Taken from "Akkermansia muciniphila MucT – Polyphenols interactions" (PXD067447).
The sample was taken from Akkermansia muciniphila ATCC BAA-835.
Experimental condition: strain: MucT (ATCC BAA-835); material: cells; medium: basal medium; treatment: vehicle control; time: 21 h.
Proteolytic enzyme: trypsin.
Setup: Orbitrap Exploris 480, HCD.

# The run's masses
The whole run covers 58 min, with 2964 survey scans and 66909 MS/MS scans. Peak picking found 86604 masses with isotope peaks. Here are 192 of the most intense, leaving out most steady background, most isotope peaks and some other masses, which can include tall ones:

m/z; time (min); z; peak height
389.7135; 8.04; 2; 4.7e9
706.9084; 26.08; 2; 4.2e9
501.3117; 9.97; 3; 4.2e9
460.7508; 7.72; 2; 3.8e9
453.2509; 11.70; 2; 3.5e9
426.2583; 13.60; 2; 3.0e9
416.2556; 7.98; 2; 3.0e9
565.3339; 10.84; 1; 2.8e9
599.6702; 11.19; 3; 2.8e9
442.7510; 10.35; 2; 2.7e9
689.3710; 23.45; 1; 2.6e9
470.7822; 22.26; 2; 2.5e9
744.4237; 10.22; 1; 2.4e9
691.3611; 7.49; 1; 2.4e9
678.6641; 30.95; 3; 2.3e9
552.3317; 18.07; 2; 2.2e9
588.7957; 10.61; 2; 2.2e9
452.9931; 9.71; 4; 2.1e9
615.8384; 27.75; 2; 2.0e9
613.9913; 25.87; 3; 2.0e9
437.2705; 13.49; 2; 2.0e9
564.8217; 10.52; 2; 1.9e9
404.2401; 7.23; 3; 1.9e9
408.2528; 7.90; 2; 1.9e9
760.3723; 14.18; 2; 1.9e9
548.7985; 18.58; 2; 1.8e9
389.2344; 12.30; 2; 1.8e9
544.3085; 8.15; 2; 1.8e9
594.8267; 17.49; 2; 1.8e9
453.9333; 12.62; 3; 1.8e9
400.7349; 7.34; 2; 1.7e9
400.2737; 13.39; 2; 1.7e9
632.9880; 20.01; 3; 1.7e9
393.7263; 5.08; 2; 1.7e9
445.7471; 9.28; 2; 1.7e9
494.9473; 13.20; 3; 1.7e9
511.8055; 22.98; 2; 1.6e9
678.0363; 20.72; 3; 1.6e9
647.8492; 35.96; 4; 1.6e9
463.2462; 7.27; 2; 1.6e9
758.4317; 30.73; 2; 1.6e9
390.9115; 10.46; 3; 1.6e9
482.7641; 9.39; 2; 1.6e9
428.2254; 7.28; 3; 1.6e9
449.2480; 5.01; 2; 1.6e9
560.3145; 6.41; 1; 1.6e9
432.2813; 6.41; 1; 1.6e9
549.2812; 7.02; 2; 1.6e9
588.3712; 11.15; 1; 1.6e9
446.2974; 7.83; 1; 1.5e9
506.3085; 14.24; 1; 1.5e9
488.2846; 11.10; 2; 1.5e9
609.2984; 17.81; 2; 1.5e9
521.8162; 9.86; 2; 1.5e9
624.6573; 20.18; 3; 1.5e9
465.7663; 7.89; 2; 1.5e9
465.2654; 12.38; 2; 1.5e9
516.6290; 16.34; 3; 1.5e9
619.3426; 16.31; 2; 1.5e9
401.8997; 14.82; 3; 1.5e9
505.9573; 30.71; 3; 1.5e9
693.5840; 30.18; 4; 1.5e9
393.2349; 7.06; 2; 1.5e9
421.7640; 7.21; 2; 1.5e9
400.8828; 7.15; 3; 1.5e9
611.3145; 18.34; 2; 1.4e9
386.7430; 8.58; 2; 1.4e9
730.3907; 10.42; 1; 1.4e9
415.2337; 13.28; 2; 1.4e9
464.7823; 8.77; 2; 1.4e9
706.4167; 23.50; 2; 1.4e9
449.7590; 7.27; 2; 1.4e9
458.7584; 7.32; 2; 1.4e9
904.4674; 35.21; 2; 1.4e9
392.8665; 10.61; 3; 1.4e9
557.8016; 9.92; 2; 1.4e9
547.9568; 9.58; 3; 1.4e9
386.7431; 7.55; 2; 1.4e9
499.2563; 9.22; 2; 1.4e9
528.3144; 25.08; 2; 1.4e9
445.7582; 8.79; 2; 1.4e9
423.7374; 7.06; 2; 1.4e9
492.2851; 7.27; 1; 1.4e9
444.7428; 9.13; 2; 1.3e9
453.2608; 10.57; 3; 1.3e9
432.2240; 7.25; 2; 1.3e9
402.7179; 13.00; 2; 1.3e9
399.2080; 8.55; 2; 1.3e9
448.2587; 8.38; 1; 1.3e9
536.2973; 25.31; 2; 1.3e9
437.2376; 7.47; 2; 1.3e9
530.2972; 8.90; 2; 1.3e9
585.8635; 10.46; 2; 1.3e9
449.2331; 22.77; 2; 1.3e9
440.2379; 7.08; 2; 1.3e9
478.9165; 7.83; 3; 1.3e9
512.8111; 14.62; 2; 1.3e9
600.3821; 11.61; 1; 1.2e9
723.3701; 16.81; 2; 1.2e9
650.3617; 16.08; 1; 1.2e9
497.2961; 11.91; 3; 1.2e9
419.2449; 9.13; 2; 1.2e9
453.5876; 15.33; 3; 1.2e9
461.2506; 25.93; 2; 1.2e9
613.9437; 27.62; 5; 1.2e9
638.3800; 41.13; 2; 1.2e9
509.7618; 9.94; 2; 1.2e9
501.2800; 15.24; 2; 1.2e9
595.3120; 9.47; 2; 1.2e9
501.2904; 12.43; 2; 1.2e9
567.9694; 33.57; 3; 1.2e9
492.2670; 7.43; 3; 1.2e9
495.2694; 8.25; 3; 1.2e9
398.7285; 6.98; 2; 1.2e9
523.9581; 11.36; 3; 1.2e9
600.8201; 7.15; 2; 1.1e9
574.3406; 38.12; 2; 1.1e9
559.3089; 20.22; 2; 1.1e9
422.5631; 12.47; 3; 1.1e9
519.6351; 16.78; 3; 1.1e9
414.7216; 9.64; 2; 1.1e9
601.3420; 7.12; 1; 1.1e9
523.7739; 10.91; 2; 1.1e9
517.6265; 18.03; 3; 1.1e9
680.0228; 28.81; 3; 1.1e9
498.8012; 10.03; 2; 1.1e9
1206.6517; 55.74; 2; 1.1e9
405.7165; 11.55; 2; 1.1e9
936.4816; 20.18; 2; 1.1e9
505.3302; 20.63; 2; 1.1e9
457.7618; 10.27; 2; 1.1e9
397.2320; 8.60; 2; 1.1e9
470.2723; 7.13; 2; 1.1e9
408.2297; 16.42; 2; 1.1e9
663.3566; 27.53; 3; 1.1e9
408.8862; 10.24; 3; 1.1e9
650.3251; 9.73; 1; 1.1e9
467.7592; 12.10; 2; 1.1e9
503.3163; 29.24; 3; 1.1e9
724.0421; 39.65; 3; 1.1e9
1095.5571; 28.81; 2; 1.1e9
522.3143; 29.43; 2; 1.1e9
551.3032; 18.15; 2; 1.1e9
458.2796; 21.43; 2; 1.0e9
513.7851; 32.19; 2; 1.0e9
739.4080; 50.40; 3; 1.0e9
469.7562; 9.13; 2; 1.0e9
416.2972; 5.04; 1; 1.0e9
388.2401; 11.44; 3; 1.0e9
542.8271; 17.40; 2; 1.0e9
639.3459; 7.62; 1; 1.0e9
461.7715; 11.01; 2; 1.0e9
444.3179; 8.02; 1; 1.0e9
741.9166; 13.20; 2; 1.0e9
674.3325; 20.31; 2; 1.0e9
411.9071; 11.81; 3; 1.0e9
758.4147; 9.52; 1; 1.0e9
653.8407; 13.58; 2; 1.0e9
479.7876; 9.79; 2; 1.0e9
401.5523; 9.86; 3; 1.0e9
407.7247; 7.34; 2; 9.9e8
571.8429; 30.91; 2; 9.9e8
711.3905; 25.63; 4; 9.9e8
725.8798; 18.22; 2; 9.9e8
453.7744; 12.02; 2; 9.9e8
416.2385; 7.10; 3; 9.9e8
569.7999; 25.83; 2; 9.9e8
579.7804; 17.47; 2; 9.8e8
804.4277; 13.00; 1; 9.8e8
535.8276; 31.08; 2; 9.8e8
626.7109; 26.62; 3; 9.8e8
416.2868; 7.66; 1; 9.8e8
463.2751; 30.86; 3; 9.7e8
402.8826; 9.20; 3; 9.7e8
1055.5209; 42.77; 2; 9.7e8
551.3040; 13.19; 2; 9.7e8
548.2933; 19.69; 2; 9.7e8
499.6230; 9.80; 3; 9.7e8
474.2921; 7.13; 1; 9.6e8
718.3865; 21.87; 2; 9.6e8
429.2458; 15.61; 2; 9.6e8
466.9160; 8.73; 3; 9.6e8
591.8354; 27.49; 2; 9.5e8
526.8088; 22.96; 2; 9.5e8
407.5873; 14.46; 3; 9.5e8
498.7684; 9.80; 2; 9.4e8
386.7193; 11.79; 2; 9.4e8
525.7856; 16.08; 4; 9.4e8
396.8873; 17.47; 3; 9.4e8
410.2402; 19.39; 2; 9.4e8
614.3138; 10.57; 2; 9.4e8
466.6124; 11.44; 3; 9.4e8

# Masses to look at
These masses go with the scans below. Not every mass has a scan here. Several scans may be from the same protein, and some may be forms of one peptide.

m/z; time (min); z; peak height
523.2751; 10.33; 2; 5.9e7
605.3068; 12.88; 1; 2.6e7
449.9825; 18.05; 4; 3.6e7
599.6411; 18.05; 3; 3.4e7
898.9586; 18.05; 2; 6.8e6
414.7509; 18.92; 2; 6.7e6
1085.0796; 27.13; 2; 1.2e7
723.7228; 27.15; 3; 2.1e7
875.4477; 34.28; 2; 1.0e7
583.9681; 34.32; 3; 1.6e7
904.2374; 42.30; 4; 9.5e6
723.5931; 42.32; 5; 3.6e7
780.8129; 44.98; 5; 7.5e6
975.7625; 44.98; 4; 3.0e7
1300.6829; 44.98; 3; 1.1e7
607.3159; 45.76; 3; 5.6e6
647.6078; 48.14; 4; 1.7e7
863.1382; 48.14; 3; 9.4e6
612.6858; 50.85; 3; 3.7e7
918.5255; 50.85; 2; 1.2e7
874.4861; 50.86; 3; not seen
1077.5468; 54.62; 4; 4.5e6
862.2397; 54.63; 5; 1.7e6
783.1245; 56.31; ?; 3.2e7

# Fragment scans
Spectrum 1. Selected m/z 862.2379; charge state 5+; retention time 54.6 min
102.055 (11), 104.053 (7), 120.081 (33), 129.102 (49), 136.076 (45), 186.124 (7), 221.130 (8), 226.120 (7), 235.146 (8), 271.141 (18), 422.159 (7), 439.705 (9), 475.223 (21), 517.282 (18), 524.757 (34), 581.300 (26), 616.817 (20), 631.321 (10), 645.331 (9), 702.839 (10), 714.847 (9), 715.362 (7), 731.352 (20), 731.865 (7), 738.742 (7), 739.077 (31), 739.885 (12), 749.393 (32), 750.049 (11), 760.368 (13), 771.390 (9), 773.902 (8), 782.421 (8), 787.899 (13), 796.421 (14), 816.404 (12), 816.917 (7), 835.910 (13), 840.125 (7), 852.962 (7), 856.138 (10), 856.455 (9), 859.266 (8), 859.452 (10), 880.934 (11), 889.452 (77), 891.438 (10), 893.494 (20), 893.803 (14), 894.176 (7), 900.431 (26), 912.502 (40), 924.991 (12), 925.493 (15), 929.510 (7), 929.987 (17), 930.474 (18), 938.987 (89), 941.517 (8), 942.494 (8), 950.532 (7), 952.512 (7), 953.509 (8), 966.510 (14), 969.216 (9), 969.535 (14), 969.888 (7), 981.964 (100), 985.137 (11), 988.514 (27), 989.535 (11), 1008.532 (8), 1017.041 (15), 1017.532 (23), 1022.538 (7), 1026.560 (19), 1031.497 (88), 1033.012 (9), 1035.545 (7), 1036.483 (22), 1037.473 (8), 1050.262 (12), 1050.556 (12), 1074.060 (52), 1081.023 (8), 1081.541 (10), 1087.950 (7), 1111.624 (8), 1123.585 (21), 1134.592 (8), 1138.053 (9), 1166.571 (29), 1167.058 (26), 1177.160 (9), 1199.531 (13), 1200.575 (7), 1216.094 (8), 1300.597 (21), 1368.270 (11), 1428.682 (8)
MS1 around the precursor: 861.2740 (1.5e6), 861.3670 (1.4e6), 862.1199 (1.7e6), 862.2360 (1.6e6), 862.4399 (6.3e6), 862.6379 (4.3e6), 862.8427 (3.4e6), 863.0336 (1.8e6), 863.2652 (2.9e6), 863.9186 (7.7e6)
Interpreted peaks: 517.28: y5, 631.32: y6, 760.37: y7, 1036.48: y9, 1199.53: y10, 1300.60: y11, 1428.68: y12, 714.85: y12 2+, 771.39: y13 2+, 835.91: y14 2+, 900.43: y15 2+, 981.96: y16 2+, 1031.50: y17 2+, 1081.02: y18 2+, 1138.05: y19 2+, 1166.57: y20 2+, 1216.09: y21 2+, 1035.55: b9, 739.89: b13 2+, 796.42: b14 2+, 889.45: b16 2+, 938.99: b17 2+, 988.51: b18 2+, 1017.04: b19 2+, 1074.06: b20 2+, 1123.59: b21 2+, 749.39: b21 3+, 782.42: b22 3+, 129.10: y1-H2O, 891.44: y15-H2O 2+, 1017.53: b9-H2O, 731.35: b13-NH3 2+, 787.90: b14-NH3 2+, 880.93: b16-NH3 2+, 929.99: b17-H2O 2+, 930.47: b17-NH3 2+, 1008.53: b19-NH3 2+, 271.14: internal VGN, 422.16: internal YEE, 102.06: imm(E), 104.05: imm(M), 120.08: imm(F), 136.08: imm(Y)
Leading candidate: FSSQTKDKLVNTEIEGVVGNVVYEEIKTYFEENPAMAK (99%)

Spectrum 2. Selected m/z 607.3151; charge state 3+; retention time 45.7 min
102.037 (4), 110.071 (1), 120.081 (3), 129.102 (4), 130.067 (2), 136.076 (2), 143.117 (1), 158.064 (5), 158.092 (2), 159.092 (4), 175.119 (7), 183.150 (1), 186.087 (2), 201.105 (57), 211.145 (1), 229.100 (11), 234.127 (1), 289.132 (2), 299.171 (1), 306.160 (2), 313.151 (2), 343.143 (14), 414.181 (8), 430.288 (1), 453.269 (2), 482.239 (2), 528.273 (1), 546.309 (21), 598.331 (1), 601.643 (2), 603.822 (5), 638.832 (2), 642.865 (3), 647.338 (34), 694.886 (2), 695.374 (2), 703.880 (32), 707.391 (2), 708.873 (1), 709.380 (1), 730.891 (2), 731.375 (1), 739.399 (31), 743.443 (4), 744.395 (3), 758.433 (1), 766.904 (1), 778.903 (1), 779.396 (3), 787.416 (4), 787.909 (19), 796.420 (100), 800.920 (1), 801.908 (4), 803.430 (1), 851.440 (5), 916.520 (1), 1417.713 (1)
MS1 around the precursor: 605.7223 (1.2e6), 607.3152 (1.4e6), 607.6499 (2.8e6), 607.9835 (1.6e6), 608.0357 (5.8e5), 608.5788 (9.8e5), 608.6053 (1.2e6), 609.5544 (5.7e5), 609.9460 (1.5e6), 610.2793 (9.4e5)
Interpreted peaks: 175.12: y1, 430.29: y3, 453.27: y7 2+, 546.31: y8 2+, 603.82: y9 2+, 647.34: y10 2+, 703.88: y11 2+, 739.40: y12 2+, 796.42: y13 2+, 229.10: b2, 343.14: b3, 414.18: b4, 158.09: y1-NH3, 730.89: y12-NH3 2+, 787.42: y13-H2O 2+, 787.91: y13-NH3 2+, 102.04: a1, 201.11: a2, 601.64: precursor-NH3 3+, 186.09: internal NA, 299.17: internal NAL, 120.08: imm(F), 159.09: imm(W)
Leading candidate: [+26.0157]-CVNALSDWFKAEVRR (85%)

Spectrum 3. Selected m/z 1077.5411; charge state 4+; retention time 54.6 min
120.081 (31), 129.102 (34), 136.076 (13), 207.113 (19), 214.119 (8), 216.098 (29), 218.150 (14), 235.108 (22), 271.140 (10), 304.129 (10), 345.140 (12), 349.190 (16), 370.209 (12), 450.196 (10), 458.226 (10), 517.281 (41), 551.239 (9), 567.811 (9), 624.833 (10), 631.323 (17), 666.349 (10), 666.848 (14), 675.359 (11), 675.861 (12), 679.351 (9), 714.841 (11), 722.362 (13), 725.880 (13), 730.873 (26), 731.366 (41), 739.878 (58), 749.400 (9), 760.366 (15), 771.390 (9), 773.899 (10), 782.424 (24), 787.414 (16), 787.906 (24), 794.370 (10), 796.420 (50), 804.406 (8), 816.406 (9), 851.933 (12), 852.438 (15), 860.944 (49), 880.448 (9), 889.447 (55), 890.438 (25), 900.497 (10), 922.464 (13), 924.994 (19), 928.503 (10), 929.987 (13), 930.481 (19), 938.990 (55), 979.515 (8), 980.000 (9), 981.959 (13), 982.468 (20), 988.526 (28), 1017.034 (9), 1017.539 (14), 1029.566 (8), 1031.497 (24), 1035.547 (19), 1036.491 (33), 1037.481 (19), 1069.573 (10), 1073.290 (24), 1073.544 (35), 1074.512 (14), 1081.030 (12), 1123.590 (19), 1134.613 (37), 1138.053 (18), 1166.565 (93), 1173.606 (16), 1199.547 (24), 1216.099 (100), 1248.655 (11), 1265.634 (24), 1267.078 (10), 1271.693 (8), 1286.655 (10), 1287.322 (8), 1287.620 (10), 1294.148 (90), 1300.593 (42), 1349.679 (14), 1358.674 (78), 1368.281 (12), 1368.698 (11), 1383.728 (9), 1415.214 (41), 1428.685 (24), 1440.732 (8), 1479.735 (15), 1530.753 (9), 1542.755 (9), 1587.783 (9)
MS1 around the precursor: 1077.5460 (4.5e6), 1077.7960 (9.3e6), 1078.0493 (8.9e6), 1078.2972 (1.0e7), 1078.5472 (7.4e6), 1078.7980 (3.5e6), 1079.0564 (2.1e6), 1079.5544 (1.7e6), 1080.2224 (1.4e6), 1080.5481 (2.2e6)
Same neutral mass as scan 1, in a different charge state and at about the same time. Recurring here: scan 1's y12 2+, y13 2+, y16 2+, y17 2+, y18 2+, y19 2+, y20 2+ and y21 2+.
Interpreted peaks: 218.15: y2, 349.19: y3, 517.28: y5, 631.32: y6, 760.37: y7, 1036.49: y9, 1199.55: y10, 1300.59: y11, 1428.69: y12, 714.84: y12 2+, 771.39: y13 2+, 981.96: y16 2+, 1031.50: y17 2+, 1081.03: y18 2+, 1138.05: y19 2+, 1166.57: y20 2+, 1216.10: y21 2+, 1265.63: y22 2+, 1294.15: y23 2+, 1358.67: y24 2+, 1415.21: y25 2+, 1479.74: y26 2+, 1286.66: y34 3+, 235.11: b2, 450.20: b4, 551.24: b5, 679.35: b6, 794.37: b7, 922.46: b8, 1035.55: b9, 1134.61: b10, 567.81: b10 2+, 1248.66: b11, 624.83: b11 2+, 675.36: b12 2+, 739.88: b13 2+, 796.42: b14 2+, 860.94: b15 2+, 889.45: b16 2+, 938.99: b17 2+, 988.53: b18 2+, 1017.03: b19 2+, 1123.59: b21 2+, 749.40: b21 3+, 782.42: b22 3+, 129.10: y1-H2O, 304.13: b3-H2O, 1017.54: b9-H2O, 666.35: b12-H2O 2+, 666.85: b12-NH3 2+, 730.87: b13-H2O 2+, 731.37: b13-NH3 2+, 787.41: b14-H2O 2+, 787.91: b14-NH3 2+, 851.93: b15-H2O 2+, 852.44: b15-NH3 2+, 880.45: b16-H2O 2+, 929.99: b17-H2O 2+, 930.48: b17-NH3 2+, 979.52: b18-H2O 2+, 980.00: b18-NH3 2+, 207.11: a2, 1073.29: precursor-NH3 4+, 214.12: internal VN, 216.10: internal SQ, 271.14: internal VGN, 345.14: internal NTE, 370.21: internal VVGN, 458.23: internal NTEI, 120.08: imm(F), 136.08: imm(Y), 675.86: b12 2+ M+1, 982.47: y16 2+ M+1, 1073.54: precursor-NH3 4+ M+1
Leading candidate: FSSQTKDKLVNTEIEGVVGNVVYEEIKTYFEENPAMAK (99%)

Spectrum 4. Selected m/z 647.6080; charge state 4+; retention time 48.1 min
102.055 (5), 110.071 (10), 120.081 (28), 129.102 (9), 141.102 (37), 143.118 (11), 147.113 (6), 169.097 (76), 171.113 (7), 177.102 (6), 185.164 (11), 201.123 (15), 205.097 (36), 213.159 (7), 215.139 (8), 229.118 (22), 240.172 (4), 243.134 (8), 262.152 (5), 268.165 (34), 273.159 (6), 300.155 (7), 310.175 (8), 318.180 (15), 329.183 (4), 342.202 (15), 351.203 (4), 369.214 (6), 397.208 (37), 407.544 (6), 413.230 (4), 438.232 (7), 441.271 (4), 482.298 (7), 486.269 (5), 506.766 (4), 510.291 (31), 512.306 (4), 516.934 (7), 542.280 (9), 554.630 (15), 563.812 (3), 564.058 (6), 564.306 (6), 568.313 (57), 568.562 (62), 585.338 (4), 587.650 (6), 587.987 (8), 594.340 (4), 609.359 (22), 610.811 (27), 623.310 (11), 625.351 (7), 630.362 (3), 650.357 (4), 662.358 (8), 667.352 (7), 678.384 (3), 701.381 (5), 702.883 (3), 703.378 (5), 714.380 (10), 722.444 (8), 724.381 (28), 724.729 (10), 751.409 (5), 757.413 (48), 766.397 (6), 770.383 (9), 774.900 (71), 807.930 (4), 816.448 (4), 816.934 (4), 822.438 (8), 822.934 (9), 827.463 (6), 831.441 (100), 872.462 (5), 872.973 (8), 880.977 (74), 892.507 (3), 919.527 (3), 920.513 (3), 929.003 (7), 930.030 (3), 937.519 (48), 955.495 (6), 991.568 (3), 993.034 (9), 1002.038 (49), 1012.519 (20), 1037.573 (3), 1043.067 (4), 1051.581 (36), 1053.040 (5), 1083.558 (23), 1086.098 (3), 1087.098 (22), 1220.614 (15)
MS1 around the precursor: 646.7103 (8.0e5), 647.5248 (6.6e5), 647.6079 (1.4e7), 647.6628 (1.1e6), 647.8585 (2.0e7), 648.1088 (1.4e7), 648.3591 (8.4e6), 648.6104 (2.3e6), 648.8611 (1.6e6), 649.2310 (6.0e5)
Interpreted peaks: 147.11: y1, 310.18: y2, 438.23: y4, 623.31: y6, 770.38: y7, 955.50: y9, 1012.52: y10, 506.77: y10 2+, 1083.56: y11, 542.28: y11 2+, 1220.61: y12, 610.81: y12 2+, 407.54: y12 3+, 667.35: y13 2+, 724.38: y14 2+, 774.90: y15 2+, 516.93: y15 3+, 831.44: y16 2+, 554.63: y16 3+, 880.98: y17 2+, 587.65: y17 3+, 937.52: y18 2+, 625.35: y18 3+, 1002.04: y19 2+, 1051.58: y20 2+, 701.38: y20 3+, 1087.10: y21 2+, 757.41: y22 3+, 568.31: y22 4+, 205.10: b2, 318.18: b3, 486.27: b5, 585.34: b6, 714.38: b7, 827.46: b8, 129.10: y1-H2O, 822.44: y16-H2O 2+, 822.93: y16-NH3 2+, 872.46: y17-NH3 2+, 929.00: y18-NH3 2+, 993.03: y19-H2O 2+, 1043.07: y20-NH3 2+, 177.10: a2, 141.10: internal PA-CO, 143.12: internal GI-CO, 169.10: internal PA, 171.11: internal GI, 185.16: internal LV-CO, 201.12: internal VE-CO, 213.16: internal LV, 215.14: internal LT, 229.12: internal VE, 243.13: internal EL, 268.17: internal GIP, 300.16: internal AVE, 329.18: internal LTN, 342.20: internal VEL, 397.21: internal PAVE, 441.27: internal VELV, 510.29: internal PAVEL, 609.36: internal PAVELV, 102.06: imm(E), 110.07: imm(H), 120.08: imm(F), 568.56: y22 4+ M+1, 587.99: y17 3+ M+1
Leading candidate: FGIPAVELVLTNLHAGGKFGQGAYK (99%)

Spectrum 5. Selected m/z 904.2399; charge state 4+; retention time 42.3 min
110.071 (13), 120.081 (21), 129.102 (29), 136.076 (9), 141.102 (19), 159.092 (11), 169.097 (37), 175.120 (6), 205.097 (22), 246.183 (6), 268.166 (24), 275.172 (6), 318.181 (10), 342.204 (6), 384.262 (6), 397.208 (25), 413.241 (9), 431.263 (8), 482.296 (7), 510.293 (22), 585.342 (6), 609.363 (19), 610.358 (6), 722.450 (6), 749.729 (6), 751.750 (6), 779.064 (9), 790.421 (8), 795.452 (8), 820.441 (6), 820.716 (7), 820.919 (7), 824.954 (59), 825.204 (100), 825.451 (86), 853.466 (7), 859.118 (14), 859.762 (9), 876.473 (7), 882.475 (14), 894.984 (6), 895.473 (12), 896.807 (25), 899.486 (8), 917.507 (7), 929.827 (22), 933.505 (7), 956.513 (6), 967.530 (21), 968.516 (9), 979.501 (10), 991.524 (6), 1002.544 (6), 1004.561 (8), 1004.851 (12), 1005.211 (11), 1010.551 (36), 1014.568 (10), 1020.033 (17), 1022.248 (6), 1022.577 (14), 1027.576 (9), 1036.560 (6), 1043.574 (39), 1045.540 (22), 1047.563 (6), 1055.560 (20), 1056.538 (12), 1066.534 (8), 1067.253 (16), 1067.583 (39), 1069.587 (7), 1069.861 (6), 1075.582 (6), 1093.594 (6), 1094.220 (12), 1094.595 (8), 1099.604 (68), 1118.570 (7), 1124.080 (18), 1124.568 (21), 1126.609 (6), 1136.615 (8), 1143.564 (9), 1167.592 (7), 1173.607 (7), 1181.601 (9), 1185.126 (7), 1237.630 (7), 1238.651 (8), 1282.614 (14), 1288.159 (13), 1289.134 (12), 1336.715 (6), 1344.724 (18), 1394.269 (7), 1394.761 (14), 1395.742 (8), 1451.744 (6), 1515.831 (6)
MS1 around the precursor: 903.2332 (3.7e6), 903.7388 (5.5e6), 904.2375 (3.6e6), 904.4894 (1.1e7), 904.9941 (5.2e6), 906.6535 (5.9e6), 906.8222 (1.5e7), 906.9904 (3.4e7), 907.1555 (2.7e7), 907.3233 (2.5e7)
Compared with scan 4, the neutral mass is about 1026.53 Da heavier. The peaks in common include that scan's b2, b3 and b6. Moved by the same mass, divided by the ion's charge: scan 4's y2 to 1336.72 (y13 here), y10 2+ to 1020.03 (y21 2+ here), y11 2+ to 1055.56 (y22 2+ here), y12 2+ to 1124.08 (y23 2+ here), y12 3+ to 749.73 (y23 3+ here).
Interpreted peaks: 275.17: y3, 431.26: y5, 795.45: y9, 882.48: y10, 1045.54: y11, 1336.72: y13, 991.52: y20 2+, 1020.03: y21 2+, 1055.56: y22 2+, 1124.08: y23 2+, 749.73: y23 3+, 1237.63: y25 2+, 1288.16: y26 2+, 859.12: y26 3+, 1344.72: y27 2+, 896.81: y27 3+, 1394.27: y28 2+, 929.83: y28 3+, 967.53: y29 3+, 1010.55: y30 3+, 1043.57: y31 3+, 1067.25: y32 3+, 1099.60: y33 3+, 824.95: y33 4+, 205.10: b2, 318.18: b3, 585.34: b6, 1075.58: b21 2+, 129.10: y1-H2O, 1002.54: b20-H2O 2+, 268.17: internal GIP, 342.20: internal VEL, 397.21: internal PAVE, 413.24: internal AVEL, 510.29: internal PAVEL, 609.36: internal PAVELV, 110.07: imm(H), 120.08: imm(F), 136.08: imm(Y), 825.20: y33 4+ M+1, 825.45: y33 4+ M+2, 1067.58: y32 3+ M+1, 1394.76: y28 2+ M+1
Leading candidate: FGIPAVELVLTNLHAGGKFGQGAYKYSGGLHGVGAK (99%)

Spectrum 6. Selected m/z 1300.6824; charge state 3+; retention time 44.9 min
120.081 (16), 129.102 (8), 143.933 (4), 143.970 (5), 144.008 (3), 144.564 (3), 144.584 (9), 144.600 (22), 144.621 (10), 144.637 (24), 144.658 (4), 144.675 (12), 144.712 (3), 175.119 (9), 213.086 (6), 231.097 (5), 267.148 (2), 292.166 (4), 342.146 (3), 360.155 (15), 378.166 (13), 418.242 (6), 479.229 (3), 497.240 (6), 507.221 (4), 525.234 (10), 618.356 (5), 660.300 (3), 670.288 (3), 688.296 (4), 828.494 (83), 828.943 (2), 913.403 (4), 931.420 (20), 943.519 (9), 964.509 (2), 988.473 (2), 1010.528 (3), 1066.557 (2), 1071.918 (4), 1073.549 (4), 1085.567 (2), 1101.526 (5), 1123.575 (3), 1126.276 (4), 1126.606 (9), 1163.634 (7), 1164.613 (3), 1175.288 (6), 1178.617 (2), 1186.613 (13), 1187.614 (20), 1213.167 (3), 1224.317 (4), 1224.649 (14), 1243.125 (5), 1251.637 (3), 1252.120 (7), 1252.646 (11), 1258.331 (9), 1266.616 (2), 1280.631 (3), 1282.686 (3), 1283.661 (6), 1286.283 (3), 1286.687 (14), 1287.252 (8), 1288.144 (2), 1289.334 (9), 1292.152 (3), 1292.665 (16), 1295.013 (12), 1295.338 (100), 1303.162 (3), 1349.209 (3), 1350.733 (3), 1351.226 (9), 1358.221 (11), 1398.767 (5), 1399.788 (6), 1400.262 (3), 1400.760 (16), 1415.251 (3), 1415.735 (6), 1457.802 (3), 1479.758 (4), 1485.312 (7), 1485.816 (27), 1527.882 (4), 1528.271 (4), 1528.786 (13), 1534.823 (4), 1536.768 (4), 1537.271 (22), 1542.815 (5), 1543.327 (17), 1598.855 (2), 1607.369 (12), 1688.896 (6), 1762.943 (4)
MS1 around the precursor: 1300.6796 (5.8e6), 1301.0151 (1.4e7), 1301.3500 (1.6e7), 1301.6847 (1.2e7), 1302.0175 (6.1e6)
Interpreted peaks: 175.12: y1, 418.24: y4, 618.36: y6, 828.49: y8, 943.52: y9, 1186.61: y11, 1398.77: y13, 964.51: y18 2+, 1350.73: y24 2+, 1400.26: y25 2+, 1485.31: y27 2+, 1542.82: y28 2+, 231.10: b2, 378.17: b3, 525.23: b4, 688.30: b5, 931.42: b7, 1101.53: b9, 1251.64: b21 2+, 1536.77: b26 2+, 213.09: b2-H2O, 360.16: b3-H2O, 507.22: b4-H2O, 670.29: b5-H2O, 913.40: b7-H2O, 1178.62: b20-NH3 2+, 1243.13: b21-NH3 2+, 1292.15: b22-H2O 2+, 1292.67: b22-NH3 2+, 1349.21: b23-NH3 2+, 1528.27: b26-NH3 2+, 497.24: a4, 660.30: a5, 1295.01: precursor-NH3 3+, 120.08: imm(F), 1351.23: y24 2+ M+1
Leading candidate: ETFFYKDGIVEFVRQLGTNKEVINEDPISISGVR (90%)

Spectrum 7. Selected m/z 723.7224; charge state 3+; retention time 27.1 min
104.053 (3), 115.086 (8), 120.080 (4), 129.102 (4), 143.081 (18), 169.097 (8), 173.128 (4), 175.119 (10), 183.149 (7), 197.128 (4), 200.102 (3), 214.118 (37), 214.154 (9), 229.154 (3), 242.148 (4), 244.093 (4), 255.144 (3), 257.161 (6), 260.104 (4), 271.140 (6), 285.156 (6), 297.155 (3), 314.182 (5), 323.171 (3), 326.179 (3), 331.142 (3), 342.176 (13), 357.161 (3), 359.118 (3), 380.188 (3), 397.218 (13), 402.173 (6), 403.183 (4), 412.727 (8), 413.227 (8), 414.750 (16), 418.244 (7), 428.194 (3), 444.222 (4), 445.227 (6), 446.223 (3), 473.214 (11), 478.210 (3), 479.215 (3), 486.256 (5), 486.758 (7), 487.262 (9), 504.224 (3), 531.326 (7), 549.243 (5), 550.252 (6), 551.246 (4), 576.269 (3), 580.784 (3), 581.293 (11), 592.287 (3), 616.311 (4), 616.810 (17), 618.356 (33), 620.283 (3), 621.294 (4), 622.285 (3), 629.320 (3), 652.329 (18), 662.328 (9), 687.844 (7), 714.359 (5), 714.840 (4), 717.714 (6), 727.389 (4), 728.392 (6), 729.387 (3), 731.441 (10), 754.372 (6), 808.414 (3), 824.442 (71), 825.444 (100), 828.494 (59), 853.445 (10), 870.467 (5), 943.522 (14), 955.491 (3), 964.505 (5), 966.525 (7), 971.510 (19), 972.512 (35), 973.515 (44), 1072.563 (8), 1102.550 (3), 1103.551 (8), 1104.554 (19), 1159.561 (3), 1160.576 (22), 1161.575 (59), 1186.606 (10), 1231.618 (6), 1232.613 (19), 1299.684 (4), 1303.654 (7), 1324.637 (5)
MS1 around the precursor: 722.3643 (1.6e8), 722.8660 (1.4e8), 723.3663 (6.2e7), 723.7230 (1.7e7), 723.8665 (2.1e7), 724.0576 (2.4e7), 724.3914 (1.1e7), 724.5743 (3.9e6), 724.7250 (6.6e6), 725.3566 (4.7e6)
Compared with scan 6, the neutral mass is about 1730.88 Da lighter. Shared peaks include that scan's y1, y4, y6, y8, y9, y11 and y18 2+.
Interpreted peaks: 175.12: y1, 418.24: y4, 531.33: y5, 618.36: y6, 731.44: y7, 828.49: y8, 414.75: y8 2+, 943.52: y9, 1072.56: y10, 1186.61: y11, 1299.68: y12, 964.51: y18 2+, 242.15: b2, 870.47: b8, 257.16: y2-NH3, 314.18: y3-NH3, 754.37: b7-NH3, 853.45: b8-NH3, 966.53: b9-NH3, 1324.64: b12-NH3, 662.33: b12-H2O 2+, 214.15: a2, 717.71: precursor-H2O 3+, 359.12: internal NED
Leading candidate: QLGTNKEVINEDPISISGVR (99%)
Apparently also in the isolation window: AAAAGMFPGGYFKR (2+, m/z 722.36): 143.08: b2, 214.12: b3, 285.16: b4, 342.18: b5, 473.21: b6, 620.28: b7, 727.39: y6, 824.44: y7, 971.51: y8, 1102.55: y9

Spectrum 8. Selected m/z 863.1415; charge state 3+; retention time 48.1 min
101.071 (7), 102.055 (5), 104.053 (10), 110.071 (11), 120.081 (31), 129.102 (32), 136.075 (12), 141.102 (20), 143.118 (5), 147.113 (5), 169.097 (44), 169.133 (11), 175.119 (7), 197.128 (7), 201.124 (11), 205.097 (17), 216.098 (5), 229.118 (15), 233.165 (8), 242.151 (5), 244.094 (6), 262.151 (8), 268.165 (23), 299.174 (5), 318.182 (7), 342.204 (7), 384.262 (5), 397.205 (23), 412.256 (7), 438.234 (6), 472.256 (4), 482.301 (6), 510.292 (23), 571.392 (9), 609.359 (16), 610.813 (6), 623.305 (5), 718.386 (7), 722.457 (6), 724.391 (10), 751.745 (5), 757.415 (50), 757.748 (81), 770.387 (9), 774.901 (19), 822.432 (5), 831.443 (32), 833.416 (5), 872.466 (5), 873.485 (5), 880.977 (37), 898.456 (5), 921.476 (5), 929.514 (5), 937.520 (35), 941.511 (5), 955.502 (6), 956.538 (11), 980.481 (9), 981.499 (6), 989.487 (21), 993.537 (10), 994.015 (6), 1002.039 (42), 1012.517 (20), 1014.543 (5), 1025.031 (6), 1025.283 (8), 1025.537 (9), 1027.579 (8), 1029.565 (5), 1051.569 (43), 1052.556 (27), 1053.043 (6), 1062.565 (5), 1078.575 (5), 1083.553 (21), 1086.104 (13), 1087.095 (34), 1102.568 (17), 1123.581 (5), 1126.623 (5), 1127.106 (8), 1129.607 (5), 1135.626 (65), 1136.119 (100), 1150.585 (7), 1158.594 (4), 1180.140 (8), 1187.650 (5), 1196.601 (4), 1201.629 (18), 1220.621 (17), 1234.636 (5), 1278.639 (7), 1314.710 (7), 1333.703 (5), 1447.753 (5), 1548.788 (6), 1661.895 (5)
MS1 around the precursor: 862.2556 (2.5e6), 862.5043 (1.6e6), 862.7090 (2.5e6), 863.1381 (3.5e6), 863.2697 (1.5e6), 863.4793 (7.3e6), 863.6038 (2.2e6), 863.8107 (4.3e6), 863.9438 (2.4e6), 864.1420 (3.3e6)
The same neutral mass as scan 4, in a different charge state and at about the same time. Recurring here: scan 4's y15 2+, y16 2+, y17 2+, y18 2+, y19 2+, y20 2+, y21 2+ and y22 3+.
Interpreted peaks: 147.11: y1, 438.23: y4, 770.39: y7, 955.50: y9, 1012.52: y10, 1083.55: y11, 1220.62: y12, 610.81: y12 2+, 1333.70: y13, 1447.75: y14, 1548.79: y15, 774.90: y15 2+, 1661.90: y16, 831.44: y16 2+, 880.98: y17 2+, 937.52: y18 2+, 1002.04: y19 2+, 1051.57: y20 2+, 1087.10: y21 2+, 1135.63: y22 2+, 757.42: y22 3+, 205.10: b2, 318.18: b3, 129.10: y1-H2O, 822.43: y16-H2O 2+, 872.47: y17-NH3 2+, 993.54: y19-NH3 2+, 1078.58: y21-NH3 2+, 1126.62: y22-H2O 2+, 1127.11: y22-NH3 2+, 268.17: internal GIP, 342.20: internal VEL, 510.29: internal PAVEL, 609.36: internal PAVELV, 101.07: imm(Q), 102.06: imm(E), 110.07: imm(H), 120.08: imm(F), 136.08: imm(Y), 757.75: y22 3+ M+1, 1136.12: y22 2+ M+1
Leading candidate: FGIPAVELVLTNLHAGGKFGQGAYK (99%)

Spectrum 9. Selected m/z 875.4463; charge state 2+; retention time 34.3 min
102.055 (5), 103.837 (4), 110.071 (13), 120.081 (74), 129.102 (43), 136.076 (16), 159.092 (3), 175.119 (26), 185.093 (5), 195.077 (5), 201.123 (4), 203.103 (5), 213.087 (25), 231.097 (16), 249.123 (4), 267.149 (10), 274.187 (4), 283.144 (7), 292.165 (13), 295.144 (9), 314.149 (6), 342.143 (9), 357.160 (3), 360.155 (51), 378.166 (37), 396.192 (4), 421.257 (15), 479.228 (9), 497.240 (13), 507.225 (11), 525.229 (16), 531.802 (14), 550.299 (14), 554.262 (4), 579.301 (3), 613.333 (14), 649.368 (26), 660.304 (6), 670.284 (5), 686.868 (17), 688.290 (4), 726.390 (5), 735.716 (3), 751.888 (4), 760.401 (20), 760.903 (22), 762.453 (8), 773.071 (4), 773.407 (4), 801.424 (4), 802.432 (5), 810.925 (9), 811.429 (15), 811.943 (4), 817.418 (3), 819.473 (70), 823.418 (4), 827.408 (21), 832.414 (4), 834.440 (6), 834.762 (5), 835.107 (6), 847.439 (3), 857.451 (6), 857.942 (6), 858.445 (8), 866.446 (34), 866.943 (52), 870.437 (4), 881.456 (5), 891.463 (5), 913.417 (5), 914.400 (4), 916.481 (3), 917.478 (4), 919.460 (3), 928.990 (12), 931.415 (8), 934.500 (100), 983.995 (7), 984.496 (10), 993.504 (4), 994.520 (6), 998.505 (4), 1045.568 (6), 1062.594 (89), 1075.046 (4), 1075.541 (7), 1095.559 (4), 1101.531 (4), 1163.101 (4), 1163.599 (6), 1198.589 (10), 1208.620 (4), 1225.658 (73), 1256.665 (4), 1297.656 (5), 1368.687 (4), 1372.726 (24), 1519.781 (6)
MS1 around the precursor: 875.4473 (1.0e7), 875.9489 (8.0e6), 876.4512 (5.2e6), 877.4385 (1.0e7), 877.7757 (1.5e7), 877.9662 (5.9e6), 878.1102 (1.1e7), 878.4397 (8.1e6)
Relative to scan 6, the neutral mass is about 2150.15 Da lighter. Shared peaks include scan 6's b2, b3, b7, b9 and y1.
Interpreted peaks: 175.12: y1, 274.19: y2, 421.26: y3, 550.30: y4, 649.37: y5, 762.45: y6, 819.47: y7, 934.50: y8, 1062.59: y9, 531.80: y9 2+, 1225.66: y10, 613.33: y10 2+, 1372.73: y11, 686.87: y11 2+, 760.40: y12 2+, 810.93: y13 2+, 231.10: b2, 378.17: b3, 931.42: b7, 1101.53: b9, 916.48: y8-H2O, 917.48: y8-NH3, 1045.57: y9-NH3, 751.89: y12-NH3 2+, 213.09: b2-H2O, 360.16: b3-H2O, 507.23: b4-H2O, 670.28: b5-H2O, 913.42: b7-H2O, 914.40: b7-NH3, 102.06: a1, 203.10: a2, 866.45: precursor-H2O 2+, 249.12: internal TF, 267.15: internal FF-CO, 292.17: internal YK, 295.14: internal FF, 396.19: internal TFF, 554.26: internal FYKD, 120.08: imm(F), 136.08: imm(Y), 760.90: y12 2+ M+1, 811.43: y13 2+ M+1, 866.94: precursor-H2O 2+ M+1
Leading candidate: ETFFYKDGIVEFVR (99%)

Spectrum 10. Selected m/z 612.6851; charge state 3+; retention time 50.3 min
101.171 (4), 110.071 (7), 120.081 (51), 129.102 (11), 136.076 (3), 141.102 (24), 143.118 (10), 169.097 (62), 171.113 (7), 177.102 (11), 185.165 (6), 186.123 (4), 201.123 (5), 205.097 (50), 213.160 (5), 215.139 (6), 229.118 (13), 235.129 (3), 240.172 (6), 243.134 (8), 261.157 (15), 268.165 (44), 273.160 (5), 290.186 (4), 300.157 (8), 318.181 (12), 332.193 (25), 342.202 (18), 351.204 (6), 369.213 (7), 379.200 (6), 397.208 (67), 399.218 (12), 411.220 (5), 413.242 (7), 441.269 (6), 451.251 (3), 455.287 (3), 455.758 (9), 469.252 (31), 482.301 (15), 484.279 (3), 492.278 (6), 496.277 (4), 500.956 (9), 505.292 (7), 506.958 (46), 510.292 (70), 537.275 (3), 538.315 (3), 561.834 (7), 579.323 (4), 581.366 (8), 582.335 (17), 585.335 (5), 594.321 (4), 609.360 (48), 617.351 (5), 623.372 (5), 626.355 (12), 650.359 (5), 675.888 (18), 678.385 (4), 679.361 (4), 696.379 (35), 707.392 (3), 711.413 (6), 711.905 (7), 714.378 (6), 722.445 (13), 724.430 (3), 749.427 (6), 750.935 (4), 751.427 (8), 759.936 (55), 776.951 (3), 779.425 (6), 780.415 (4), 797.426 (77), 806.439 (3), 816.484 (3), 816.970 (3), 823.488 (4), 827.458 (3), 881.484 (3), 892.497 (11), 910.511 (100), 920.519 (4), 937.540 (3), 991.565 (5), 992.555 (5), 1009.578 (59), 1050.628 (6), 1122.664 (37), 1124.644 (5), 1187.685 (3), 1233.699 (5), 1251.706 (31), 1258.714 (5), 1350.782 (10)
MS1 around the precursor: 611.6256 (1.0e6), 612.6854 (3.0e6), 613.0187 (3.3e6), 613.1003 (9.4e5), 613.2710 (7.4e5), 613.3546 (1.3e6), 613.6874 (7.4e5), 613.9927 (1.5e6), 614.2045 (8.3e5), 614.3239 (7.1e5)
Compared with scan 8, the neutral mass is about 751.37 Da lighter. The peaks in common include scan 8's b2 and b3. Moved by the same mass, divided by the ion's charge: that scan's y11 to 332.19 (y4 here), y12 to 469.25 (y5 here), y12 2+ to 235.13 (y5 2+ here), y13 to 582.34 (y6 here), y14 to 696.38 (y7 here).
Interpreted peaks: 261.16: y3, 332.19: y4, 469.25: y5, 235.13: y5 2+, 582.34: y6, 696.38: y7, 797.43: y8, 399.22: y8 2+, 910.51: y9, 455.76: y9 2+, 1009.58: y10, 505.29: y10 2+, 1122.66: y11, 561.83: y11 2+, 1251.71: y12, 626.36: y12 2+, 1350.78: y13, 675.89: y13 2+, 711.41: y14 2+, 759.94: y15 2+, 506.96: y15 3+, 816.48: y16 2+, 205.10: b2, 318.18: b3, 585.34: b6, 714.38: b7, 827.46: b8, 129.10: y1-H2O, 186.12: y2-H2O, 892.50: y9-H2O, 991.57: y10-H2O, 992.56: y10-NH3, 1233.70: y12-H2O, 617.35: y12-H2O 2+, 750.94: y15-H2O 2+, 751.43: y15-NH3 2+, 177.10: a2, 290.19: a3, 141.10: internal PA-CO, 143.12: internal GI-CO, 169.10: internal PA, 171.11: internal GI, 185.17: internal LV-CO, 201.12: internal VE-CO, 213.16: internal LV, 215.14: internal LT, 229.12: internal VE, 243.13: internal EL, 268.17: internal GIP, 300.16: internal AVE, 342.20: internal VEL, 397.21: internal PAVE, 413.24: internal AVEL, 441.27: internal VELV, 455.29: internal ELVL, 510.29: internal PAVEL, 609.36: internal PAVELV, 110.07: imm(H), 120.08: imm(F)
Leading candidate: FGIPAVELVLTNLHAGGK (99%)

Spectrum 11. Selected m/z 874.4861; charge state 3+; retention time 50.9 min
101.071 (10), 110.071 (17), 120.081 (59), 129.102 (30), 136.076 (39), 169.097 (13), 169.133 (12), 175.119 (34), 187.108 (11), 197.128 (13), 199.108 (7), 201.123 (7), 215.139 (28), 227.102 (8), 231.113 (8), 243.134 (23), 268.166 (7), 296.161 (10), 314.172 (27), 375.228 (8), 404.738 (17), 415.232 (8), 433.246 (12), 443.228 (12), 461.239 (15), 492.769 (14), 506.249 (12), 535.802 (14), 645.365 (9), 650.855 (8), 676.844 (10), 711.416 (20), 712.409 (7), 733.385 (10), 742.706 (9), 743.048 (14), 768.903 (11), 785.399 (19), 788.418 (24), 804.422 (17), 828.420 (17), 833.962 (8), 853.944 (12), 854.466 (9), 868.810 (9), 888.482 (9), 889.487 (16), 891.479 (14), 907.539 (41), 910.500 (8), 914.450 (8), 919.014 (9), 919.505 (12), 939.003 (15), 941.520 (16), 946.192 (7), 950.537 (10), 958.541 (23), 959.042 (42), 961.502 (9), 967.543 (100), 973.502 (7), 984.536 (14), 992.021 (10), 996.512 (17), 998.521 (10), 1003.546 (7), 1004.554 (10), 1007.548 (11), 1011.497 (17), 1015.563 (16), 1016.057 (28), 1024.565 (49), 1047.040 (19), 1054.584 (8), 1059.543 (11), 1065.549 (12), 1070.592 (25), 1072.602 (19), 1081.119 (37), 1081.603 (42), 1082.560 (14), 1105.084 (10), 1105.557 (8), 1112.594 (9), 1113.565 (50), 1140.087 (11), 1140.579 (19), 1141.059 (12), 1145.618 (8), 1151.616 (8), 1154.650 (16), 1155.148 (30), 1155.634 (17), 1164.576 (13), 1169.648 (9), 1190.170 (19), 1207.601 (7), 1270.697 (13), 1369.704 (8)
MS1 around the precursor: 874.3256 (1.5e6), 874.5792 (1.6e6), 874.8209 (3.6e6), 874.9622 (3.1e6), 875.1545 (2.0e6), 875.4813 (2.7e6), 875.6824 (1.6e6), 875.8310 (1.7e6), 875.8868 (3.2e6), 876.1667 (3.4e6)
Interpreted peaks: 175.12: y1, 984.54: y8, 492.77: y8 2+, 833.96: y14 2+, 919.01: y16 2+, 967.54: y17 2+, 1024.57: y18 2+, 1081.12: y19 2+, 1154.65: y20 2+, 1190.17: y21 2+, 243.13: b2, 314.17: b3, 461.24: b4, 1054.58: b10, 910.50: y16-NH3 2+, 958.54: y17-H2O 2+, 959.04: y17-NH3 2+, 1015.56: y18-H2O 2+, 1016.06: y18-NH3 2+, 1072.60: y19-NH3 2+, 1145.62: y20-H2O 2+, 296.16: b3-H2O, 443.23: b4-H2O, 215.14: a2, 433.25: a4, 868.81: precursor-NH3 3+, 268.17: internal PGL, 120.08: imm(F), 1155.15: y20 2+ M+1
Leading candidate: ELAFLNPGLVIELIDEREAPARR (90%)

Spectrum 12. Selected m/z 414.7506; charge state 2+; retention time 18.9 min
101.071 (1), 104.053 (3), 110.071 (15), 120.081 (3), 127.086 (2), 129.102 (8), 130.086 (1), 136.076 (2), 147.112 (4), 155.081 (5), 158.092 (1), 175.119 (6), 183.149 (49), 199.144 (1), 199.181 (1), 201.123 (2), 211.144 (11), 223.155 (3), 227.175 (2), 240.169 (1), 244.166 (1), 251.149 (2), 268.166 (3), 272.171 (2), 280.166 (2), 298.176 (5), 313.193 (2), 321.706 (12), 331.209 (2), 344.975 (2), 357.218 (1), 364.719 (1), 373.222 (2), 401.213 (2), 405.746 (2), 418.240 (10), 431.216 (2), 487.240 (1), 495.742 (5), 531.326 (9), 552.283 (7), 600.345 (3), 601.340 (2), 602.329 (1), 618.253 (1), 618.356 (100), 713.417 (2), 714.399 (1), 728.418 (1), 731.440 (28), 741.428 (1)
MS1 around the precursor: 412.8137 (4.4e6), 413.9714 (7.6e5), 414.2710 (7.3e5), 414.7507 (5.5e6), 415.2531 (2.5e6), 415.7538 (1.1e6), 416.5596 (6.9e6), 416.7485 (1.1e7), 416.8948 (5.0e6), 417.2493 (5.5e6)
Relative to scan 7, this peptide measures about 1340.66 Da lighter. Shared peaks include that scan's y1, y4, y5, y6 and y7.
Interpreted peaks: 175.12: y1, 331.21: y3, 418.24: y4, 531.33: y5, 618.36: y6, 731.44: y7, 211.14: b2, 298.18: b3, 158.09: y1-NH3, 401.21: y4-NH3, 600.35: y6-H2O, 357.22: y7-H2O 2+, 280.17: b3-H2O, 183.15: a2, 405.75: precursor-H2O 2+, 201.12: internal IS
Leading candidate: PISISGVR (99%)

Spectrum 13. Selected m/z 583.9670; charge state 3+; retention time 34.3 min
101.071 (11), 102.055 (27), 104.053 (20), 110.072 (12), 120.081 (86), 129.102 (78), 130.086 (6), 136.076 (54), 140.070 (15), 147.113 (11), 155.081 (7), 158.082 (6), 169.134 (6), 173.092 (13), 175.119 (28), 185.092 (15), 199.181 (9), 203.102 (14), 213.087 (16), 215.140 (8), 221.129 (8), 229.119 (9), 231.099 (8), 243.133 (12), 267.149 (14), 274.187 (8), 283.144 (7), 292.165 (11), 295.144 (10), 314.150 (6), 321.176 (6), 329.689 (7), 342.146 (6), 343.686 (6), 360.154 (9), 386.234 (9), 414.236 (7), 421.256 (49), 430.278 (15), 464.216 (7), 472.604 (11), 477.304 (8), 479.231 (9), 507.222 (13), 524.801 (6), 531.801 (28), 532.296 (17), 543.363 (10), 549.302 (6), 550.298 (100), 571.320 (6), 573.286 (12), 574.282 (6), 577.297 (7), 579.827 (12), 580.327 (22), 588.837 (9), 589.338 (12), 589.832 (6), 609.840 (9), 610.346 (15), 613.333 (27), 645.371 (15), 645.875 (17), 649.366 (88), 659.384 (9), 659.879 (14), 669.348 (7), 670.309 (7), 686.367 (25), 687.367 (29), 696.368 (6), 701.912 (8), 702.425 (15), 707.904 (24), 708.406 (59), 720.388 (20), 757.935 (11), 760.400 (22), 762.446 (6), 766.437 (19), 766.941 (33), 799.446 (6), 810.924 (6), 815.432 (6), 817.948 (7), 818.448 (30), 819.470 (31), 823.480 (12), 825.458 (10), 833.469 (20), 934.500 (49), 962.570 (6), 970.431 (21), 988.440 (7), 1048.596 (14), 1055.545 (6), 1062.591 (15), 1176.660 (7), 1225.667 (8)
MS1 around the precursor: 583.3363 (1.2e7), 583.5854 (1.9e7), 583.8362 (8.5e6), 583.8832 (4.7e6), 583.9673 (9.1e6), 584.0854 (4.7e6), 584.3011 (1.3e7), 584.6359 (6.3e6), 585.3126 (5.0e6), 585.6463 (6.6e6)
Same neutral mass as scan 9, at another charge and at about the same time. Shared peaks include scan 9's y7, y8, y9, y9 2+, y10, y10 2+, y12 2+ and y13 2+.
Interpreted peaks: 175.12: y1, 274.19: y2, 421.26: y3, 550.30: y4, 649.37: y5, 762.45: y6, 819.47: y7, 934.50: y8, 1062.59: y9, 531.80: y9 2+, 1225.67: y10, 613.33: y10 2+, 760.40: y12 2+, 810.92: y13 2+, 231.10: b2, 988.44: b8, 213.09: b2-H2O, 360.15: b3-H2O, 507.22: b4-H2O, 970.43: b8-H2O, 102.06: a1, 203.10: a2, 229.12: internal VE, 267.15: internal FF-CO, 292.17: internal YK, 295.14: internal FF, 414.24: internal KDGI, 464.22: internal YKDG, 120.08: imm(F), 136.08: imm(Y)
Leading candidate: ETFFYKDGIVEFVR (99%)
Apparently also in the isolation window: MNKAQLIELIQSKLGADTTKK (4+, m/z 583.33): 147.11: y1, 477.30: y4, 686.37: b6, 720.39: y7, 799.45: b7, 833.47: y8, 1048.60: y10, 1176.66: y11

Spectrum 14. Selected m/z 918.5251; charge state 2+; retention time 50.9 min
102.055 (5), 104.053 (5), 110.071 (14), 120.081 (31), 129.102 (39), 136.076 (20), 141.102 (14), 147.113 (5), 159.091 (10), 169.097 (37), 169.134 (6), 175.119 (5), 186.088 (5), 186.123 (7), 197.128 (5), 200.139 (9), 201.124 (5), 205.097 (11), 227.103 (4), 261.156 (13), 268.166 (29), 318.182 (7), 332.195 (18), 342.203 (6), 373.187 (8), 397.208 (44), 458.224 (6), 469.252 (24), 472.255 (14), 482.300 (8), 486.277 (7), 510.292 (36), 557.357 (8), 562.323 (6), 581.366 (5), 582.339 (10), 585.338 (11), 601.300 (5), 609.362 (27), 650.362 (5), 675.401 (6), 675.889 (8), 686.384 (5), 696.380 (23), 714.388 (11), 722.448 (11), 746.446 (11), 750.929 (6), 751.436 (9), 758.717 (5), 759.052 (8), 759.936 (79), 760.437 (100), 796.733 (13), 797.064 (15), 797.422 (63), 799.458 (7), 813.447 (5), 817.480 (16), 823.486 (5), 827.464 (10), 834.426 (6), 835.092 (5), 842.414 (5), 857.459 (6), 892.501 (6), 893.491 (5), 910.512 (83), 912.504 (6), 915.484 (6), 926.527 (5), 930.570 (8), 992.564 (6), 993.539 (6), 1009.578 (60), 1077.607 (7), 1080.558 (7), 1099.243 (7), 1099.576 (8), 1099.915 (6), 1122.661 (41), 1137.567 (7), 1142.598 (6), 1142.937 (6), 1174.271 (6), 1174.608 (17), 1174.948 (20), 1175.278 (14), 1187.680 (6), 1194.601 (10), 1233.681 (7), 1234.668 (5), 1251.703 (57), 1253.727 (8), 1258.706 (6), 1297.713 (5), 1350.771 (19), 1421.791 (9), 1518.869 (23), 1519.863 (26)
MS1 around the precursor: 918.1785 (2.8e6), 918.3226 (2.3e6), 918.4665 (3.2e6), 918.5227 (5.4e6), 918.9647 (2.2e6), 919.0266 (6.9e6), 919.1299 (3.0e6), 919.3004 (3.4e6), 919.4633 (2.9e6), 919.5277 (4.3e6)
The same neutral mass as scan 10, in a different charge state. Recurring here: scan 10's y8, y9, y10, y11, y12, y13, y13 2+ and y15 2+.
Interpreted peaks: 147.11: y1, 261.16: y3, 332.20: y4, 469.25: y5, 582.34: y6, 696.38: y7, 797.42: y8, 910.51: y9, 1009.58: y10, 1122.66: y11, 1251.70: y12, 1350.77: y13, 675.89: y13 2+, 1518.87: y15, 759.94: y15 2+, 205.10: b2, 318.18: b3, 486.28: b5, 585.34: b6, 714.39: b7, 827.46: b8, 926.53: b9, 129.10: y1-H2O, 186.12: y2-H2O, 892.50: y9-H2O, 893.49: y9-NH3, 992.56: y10-NH3, 1233.68: y12-H2O, 1234.67: y12-NH3, 750.93: y15-H2O 2+, 686.38: a7, 141.10: internal PA-CO, 169.10: internal PA, 186.09: internal AGG, 268.17: internal GIP, 342.20: internal VEL, 397.21: internal PAVE, 510.29: internal PAVEL, 609.36: internal PAVELV, 102.06: imm(E), 110.07: imm(H), 120.08: imm(F), 751.44: y15-H2O 2+ M+1, 760.44: y15 2+ M+1, 1519.86: y15 M+1
Leading candidate: FGIPAVELVLTNLHAGGK (99%)

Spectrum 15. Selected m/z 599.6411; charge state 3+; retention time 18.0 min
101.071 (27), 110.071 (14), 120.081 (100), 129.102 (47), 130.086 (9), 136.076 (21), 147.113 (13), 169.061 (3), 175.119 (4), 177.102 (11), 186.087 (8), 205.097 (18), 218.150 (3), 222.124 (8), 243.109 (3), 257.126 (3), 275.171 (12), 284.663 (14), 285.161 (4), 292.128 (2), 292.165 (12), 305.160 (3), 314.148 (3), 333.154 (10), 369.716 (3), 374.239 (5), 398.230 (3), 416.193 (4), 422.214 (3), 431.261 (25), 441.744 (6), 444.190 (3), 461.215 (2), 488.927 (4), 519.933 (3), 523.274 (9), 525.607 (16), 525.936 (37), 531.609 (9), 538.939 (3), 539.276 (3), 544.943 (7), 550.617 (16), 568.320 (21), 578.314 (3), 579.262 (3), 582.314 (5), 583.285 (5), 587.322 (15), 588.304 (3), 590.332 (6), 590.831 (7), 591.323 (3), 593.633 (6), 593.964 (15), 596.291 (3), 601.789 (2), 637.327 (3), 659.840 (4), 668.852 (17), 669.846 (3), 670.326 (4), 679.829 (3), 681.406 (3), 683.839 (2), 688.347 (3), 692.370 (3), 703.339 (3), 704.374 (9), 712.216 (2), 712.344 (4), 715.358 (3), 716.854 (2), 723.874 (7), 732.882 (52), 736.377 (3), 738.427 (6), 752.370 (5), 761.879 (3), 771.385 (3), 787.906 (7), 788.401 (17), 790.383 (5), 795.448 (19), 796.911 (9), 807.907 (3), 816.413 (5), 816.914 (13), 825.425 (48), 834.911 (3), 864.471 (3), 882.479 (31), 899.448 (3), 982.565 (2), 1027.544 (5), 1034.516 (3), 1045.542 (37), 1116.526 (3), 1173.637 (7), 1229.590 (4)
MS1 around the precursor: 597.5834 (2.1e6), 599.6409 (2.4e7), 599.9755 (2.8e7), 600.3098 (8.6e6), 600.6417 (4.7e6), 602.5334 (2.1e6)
Relative to scan 5, this peptide measures about 1817.03 Da lighter. Shared peaks include that scan's b2, y3, y5, y9, y10 and y11.
Interpreted peaks: 147.11: y1, 218.15: y2, 275.17: y3, 374.24: y4, 431.26: y5, 568.32: y6, 284.66: y6 2+, 681.41: y7, 738.43: y8, 369.72: y8 2+, 795.45: y9, 398.23: y9 2+, 882.48: y10, 441.74: y10 2+, 1045.54: y11, 523.27: y11 2+, 1173.64: y12, 587.32: y12 2+, 668.85: y13 2+, 704.37: y14 2+, 732.88: y15 2+, 488.93: y15 3+, 796.91: y16 2+, 531.61: y16 3+, 825.43: y17 2+, 550.62: y17 3+, 205.10: b2, 333.15: b3, 461.22: b5, 752.37: b7, 1229.59: b12, 683.84: b13 2+, 712.34: b14 2+, 761.88: b15 2+, 790.38: b16 2+, 129.10: y1-H2O, 130.09: y1-NH3, 864.47: y10-H2O, 578.31: y12-H2O 2+, 723.87: y15-H2O 2+, 787.91: y16-H2O 2+, 788.40: y16-NH3 2+, 816.41: y17-H2O 2+, 444.19: b5-NH3, 703.34: b14-H2O 2+, 177.10: a2, 305.16: a3, 593.63: precursor-H2O 3+, 593.96: precursor-NH3 3+, 186.09: internal GQ, 243.11: internal GQG, 257.13: internal QGA, 292.13: internal GAY, 292.17: internal YK, 314.15: internal GQGA, 101.07: imm(Q), 110.07: imm(H), 120.08: imm(F), 136.08: imm(Y)
Leading candidate: FGQGAYKYSGGLHGVGAK (99%)

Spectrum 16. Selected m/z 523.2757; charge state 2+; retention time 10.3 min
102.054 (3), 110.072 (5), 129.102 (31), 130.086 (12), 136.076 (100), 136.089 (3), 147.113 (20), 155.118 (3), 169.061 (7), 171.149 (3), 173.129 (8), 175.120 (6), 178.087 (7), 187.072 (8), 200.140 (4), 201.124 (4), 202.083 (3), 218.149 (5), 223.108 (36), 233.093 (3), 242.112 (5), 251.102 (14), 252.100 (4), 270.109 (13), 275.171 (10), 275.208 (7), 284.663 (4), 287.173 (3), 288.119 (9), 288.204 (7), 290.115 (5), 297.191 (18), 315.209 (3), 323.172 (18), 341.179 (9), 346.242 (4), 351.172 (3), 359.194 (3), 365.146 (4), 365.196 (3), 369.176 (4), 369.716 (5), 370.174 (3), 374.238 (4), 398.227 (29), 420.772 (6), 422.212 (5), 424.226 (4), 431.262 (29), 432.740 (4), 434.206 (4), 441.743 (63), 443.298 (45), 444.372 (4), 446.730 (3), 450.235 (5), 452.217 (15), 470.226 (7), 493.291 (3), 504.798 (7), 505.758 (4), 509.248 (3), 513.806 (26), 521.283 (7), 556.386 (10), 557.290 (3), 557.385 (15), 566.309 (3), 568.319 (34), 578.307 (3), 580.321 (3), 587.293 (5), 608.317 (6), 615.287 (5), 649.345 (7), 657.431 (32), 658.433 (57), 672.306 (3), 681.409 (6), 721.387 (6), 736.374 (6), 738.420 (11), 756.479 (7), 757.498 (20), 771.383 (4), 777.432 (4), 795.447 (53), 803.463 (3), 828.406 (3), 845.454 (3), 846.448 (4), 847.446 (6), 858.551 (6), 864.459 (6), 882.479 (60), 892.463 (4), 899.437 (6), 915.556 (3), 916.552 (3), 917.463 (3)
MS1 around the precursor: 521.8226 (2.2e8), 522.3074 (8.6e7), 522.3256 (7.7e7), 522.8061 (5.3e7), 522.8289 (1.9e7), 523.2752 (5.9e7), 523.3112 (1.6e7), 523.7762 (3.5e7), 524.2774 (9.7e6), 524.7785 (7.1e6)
Relative to scan 15, this peptide measures about 751.36 Da lighter. Recurring here: scan 15's y6 2+, y7, y8, y8 2+, y9, y9 2+, y10 and y10 2+.
Interpreted peaks: 147.11: y1, 218.15: y2, 275.17: y3, 374.24: y4, 431.26: y5, 568.32: y6, 284.66: y6 2+, 681.41: y7, 738.42: y8, 369.72: y8 2+, 795.45: y9, 398.23: y9 2+, 882.48: y10, 441.74: y10 2+, 251.10: b2, 365.15: b4, 615.29: b6, 672.31: b7, 771.38: b8, 828.41: b9, 899.44: b10, 129.10: y1-H2O, 130.09: y1-NH3, 200.14: y2-H2O, 201.12: y2-NH3, 432.74: y10-H2O 2+, 233.09: b2-H2O, 290.12: b3-H2O, 223.11: a2, 587.29: a6, 202.08: internal SGG, 365.20: internal GGLH, 110.07: imm(H), 136.08: imm(Y)
Leading candidate: YSGGLHGVGAK (99%)
Apparently also in the isolation window: EGTVTLPAKK (2+, m/z 522.31): 187.07: b2, 275.21: y2, 288.12: b3, 346.24: y3, 443.30: y4, 657.43: y6

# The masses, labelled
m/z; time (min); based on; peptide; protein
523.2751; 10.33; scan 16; YSGGLHGVGAK; gyrB
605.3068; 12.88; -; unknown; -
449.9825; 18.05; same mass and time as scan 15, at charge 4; FGQGAYKYSGGLHGVGAK; gyrB
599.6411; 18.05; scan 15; FGQGAYKYSGGLHGVGAK; gyrB
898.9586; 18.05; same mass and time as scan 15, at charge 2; FGQGAYKYSGGLHGVGAK; gyrB
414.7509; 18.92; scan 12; PISISGVR; gyrB
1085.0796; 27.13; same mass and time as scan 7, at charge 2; QLGTNKEVINEDPISISGVR; gyrB
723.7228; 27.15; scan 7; QLGTNKEVINEDPISISGVR; gyrB
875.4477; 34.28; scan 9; ETFFYKDGIVEFVR; gyrB
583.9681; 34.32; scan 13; ETFFYKDGIVEFVR; gyrB
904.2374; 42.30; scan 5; FGIPAVELVLTNLHAGGKFGQGAYKYSGGLHGVGAK; gyrB
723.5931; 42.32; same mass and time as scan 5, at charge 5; FGIPAVELVLTNLHAGGKFGQGAYKYSGGLHGVGAK; gyrB
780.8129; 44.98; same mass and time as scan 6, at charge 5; ETFFYKDGIVEFVRQLGTNKEVINEDPISISGVR; gyrB
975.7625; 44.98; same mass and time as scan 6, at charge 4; ETFFYKDGIVEFVRQLGTNKEVINEDPISISGVR; gyrB
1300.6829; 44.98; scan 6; ETFFYKDGIVEFVRQLGTNKEVINEDPISISGVR; gyrB
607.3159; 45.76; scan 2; [+26.0157]-CVNALSDWFKAEVRR; gyrB
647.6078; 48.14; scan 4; FGIPAVELVLTNLHAGGKFGQGAYK; gyrB
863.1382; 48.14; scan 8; FGIPAVELVLTNLHAGGKFGQGAYK; gyrB
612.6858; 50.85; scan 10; FGIPAVELVLTNLHAGGK; gyrB
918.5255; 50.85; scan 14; FGIPAVELVLTNLHAGGK; gyrB
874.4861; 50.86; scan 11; ELAFLNPGLVIELIDEREAPARR; gyrB
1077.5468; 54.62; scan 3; FSSQTKDKLVNTEIEGVVGNVVYEEIKTYFEENPAMAK; gyrB
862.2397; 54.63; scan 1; FSSQTKDKLVNTEIEGVVGNVVYEEIKTYFEENPAMAK; gyrB
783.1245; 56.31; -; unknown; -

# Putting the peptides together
- Scans 1, 2, 3, 4, 5, 6, 7, 8, 9, 10, 11, 12, 13, 14, 15 and 16: 12 peptides of DNA gyrase subunit B (gyrB, B2URM5). These scans cover residues 101-151, 210-266 and 363-400 of its 852 residues.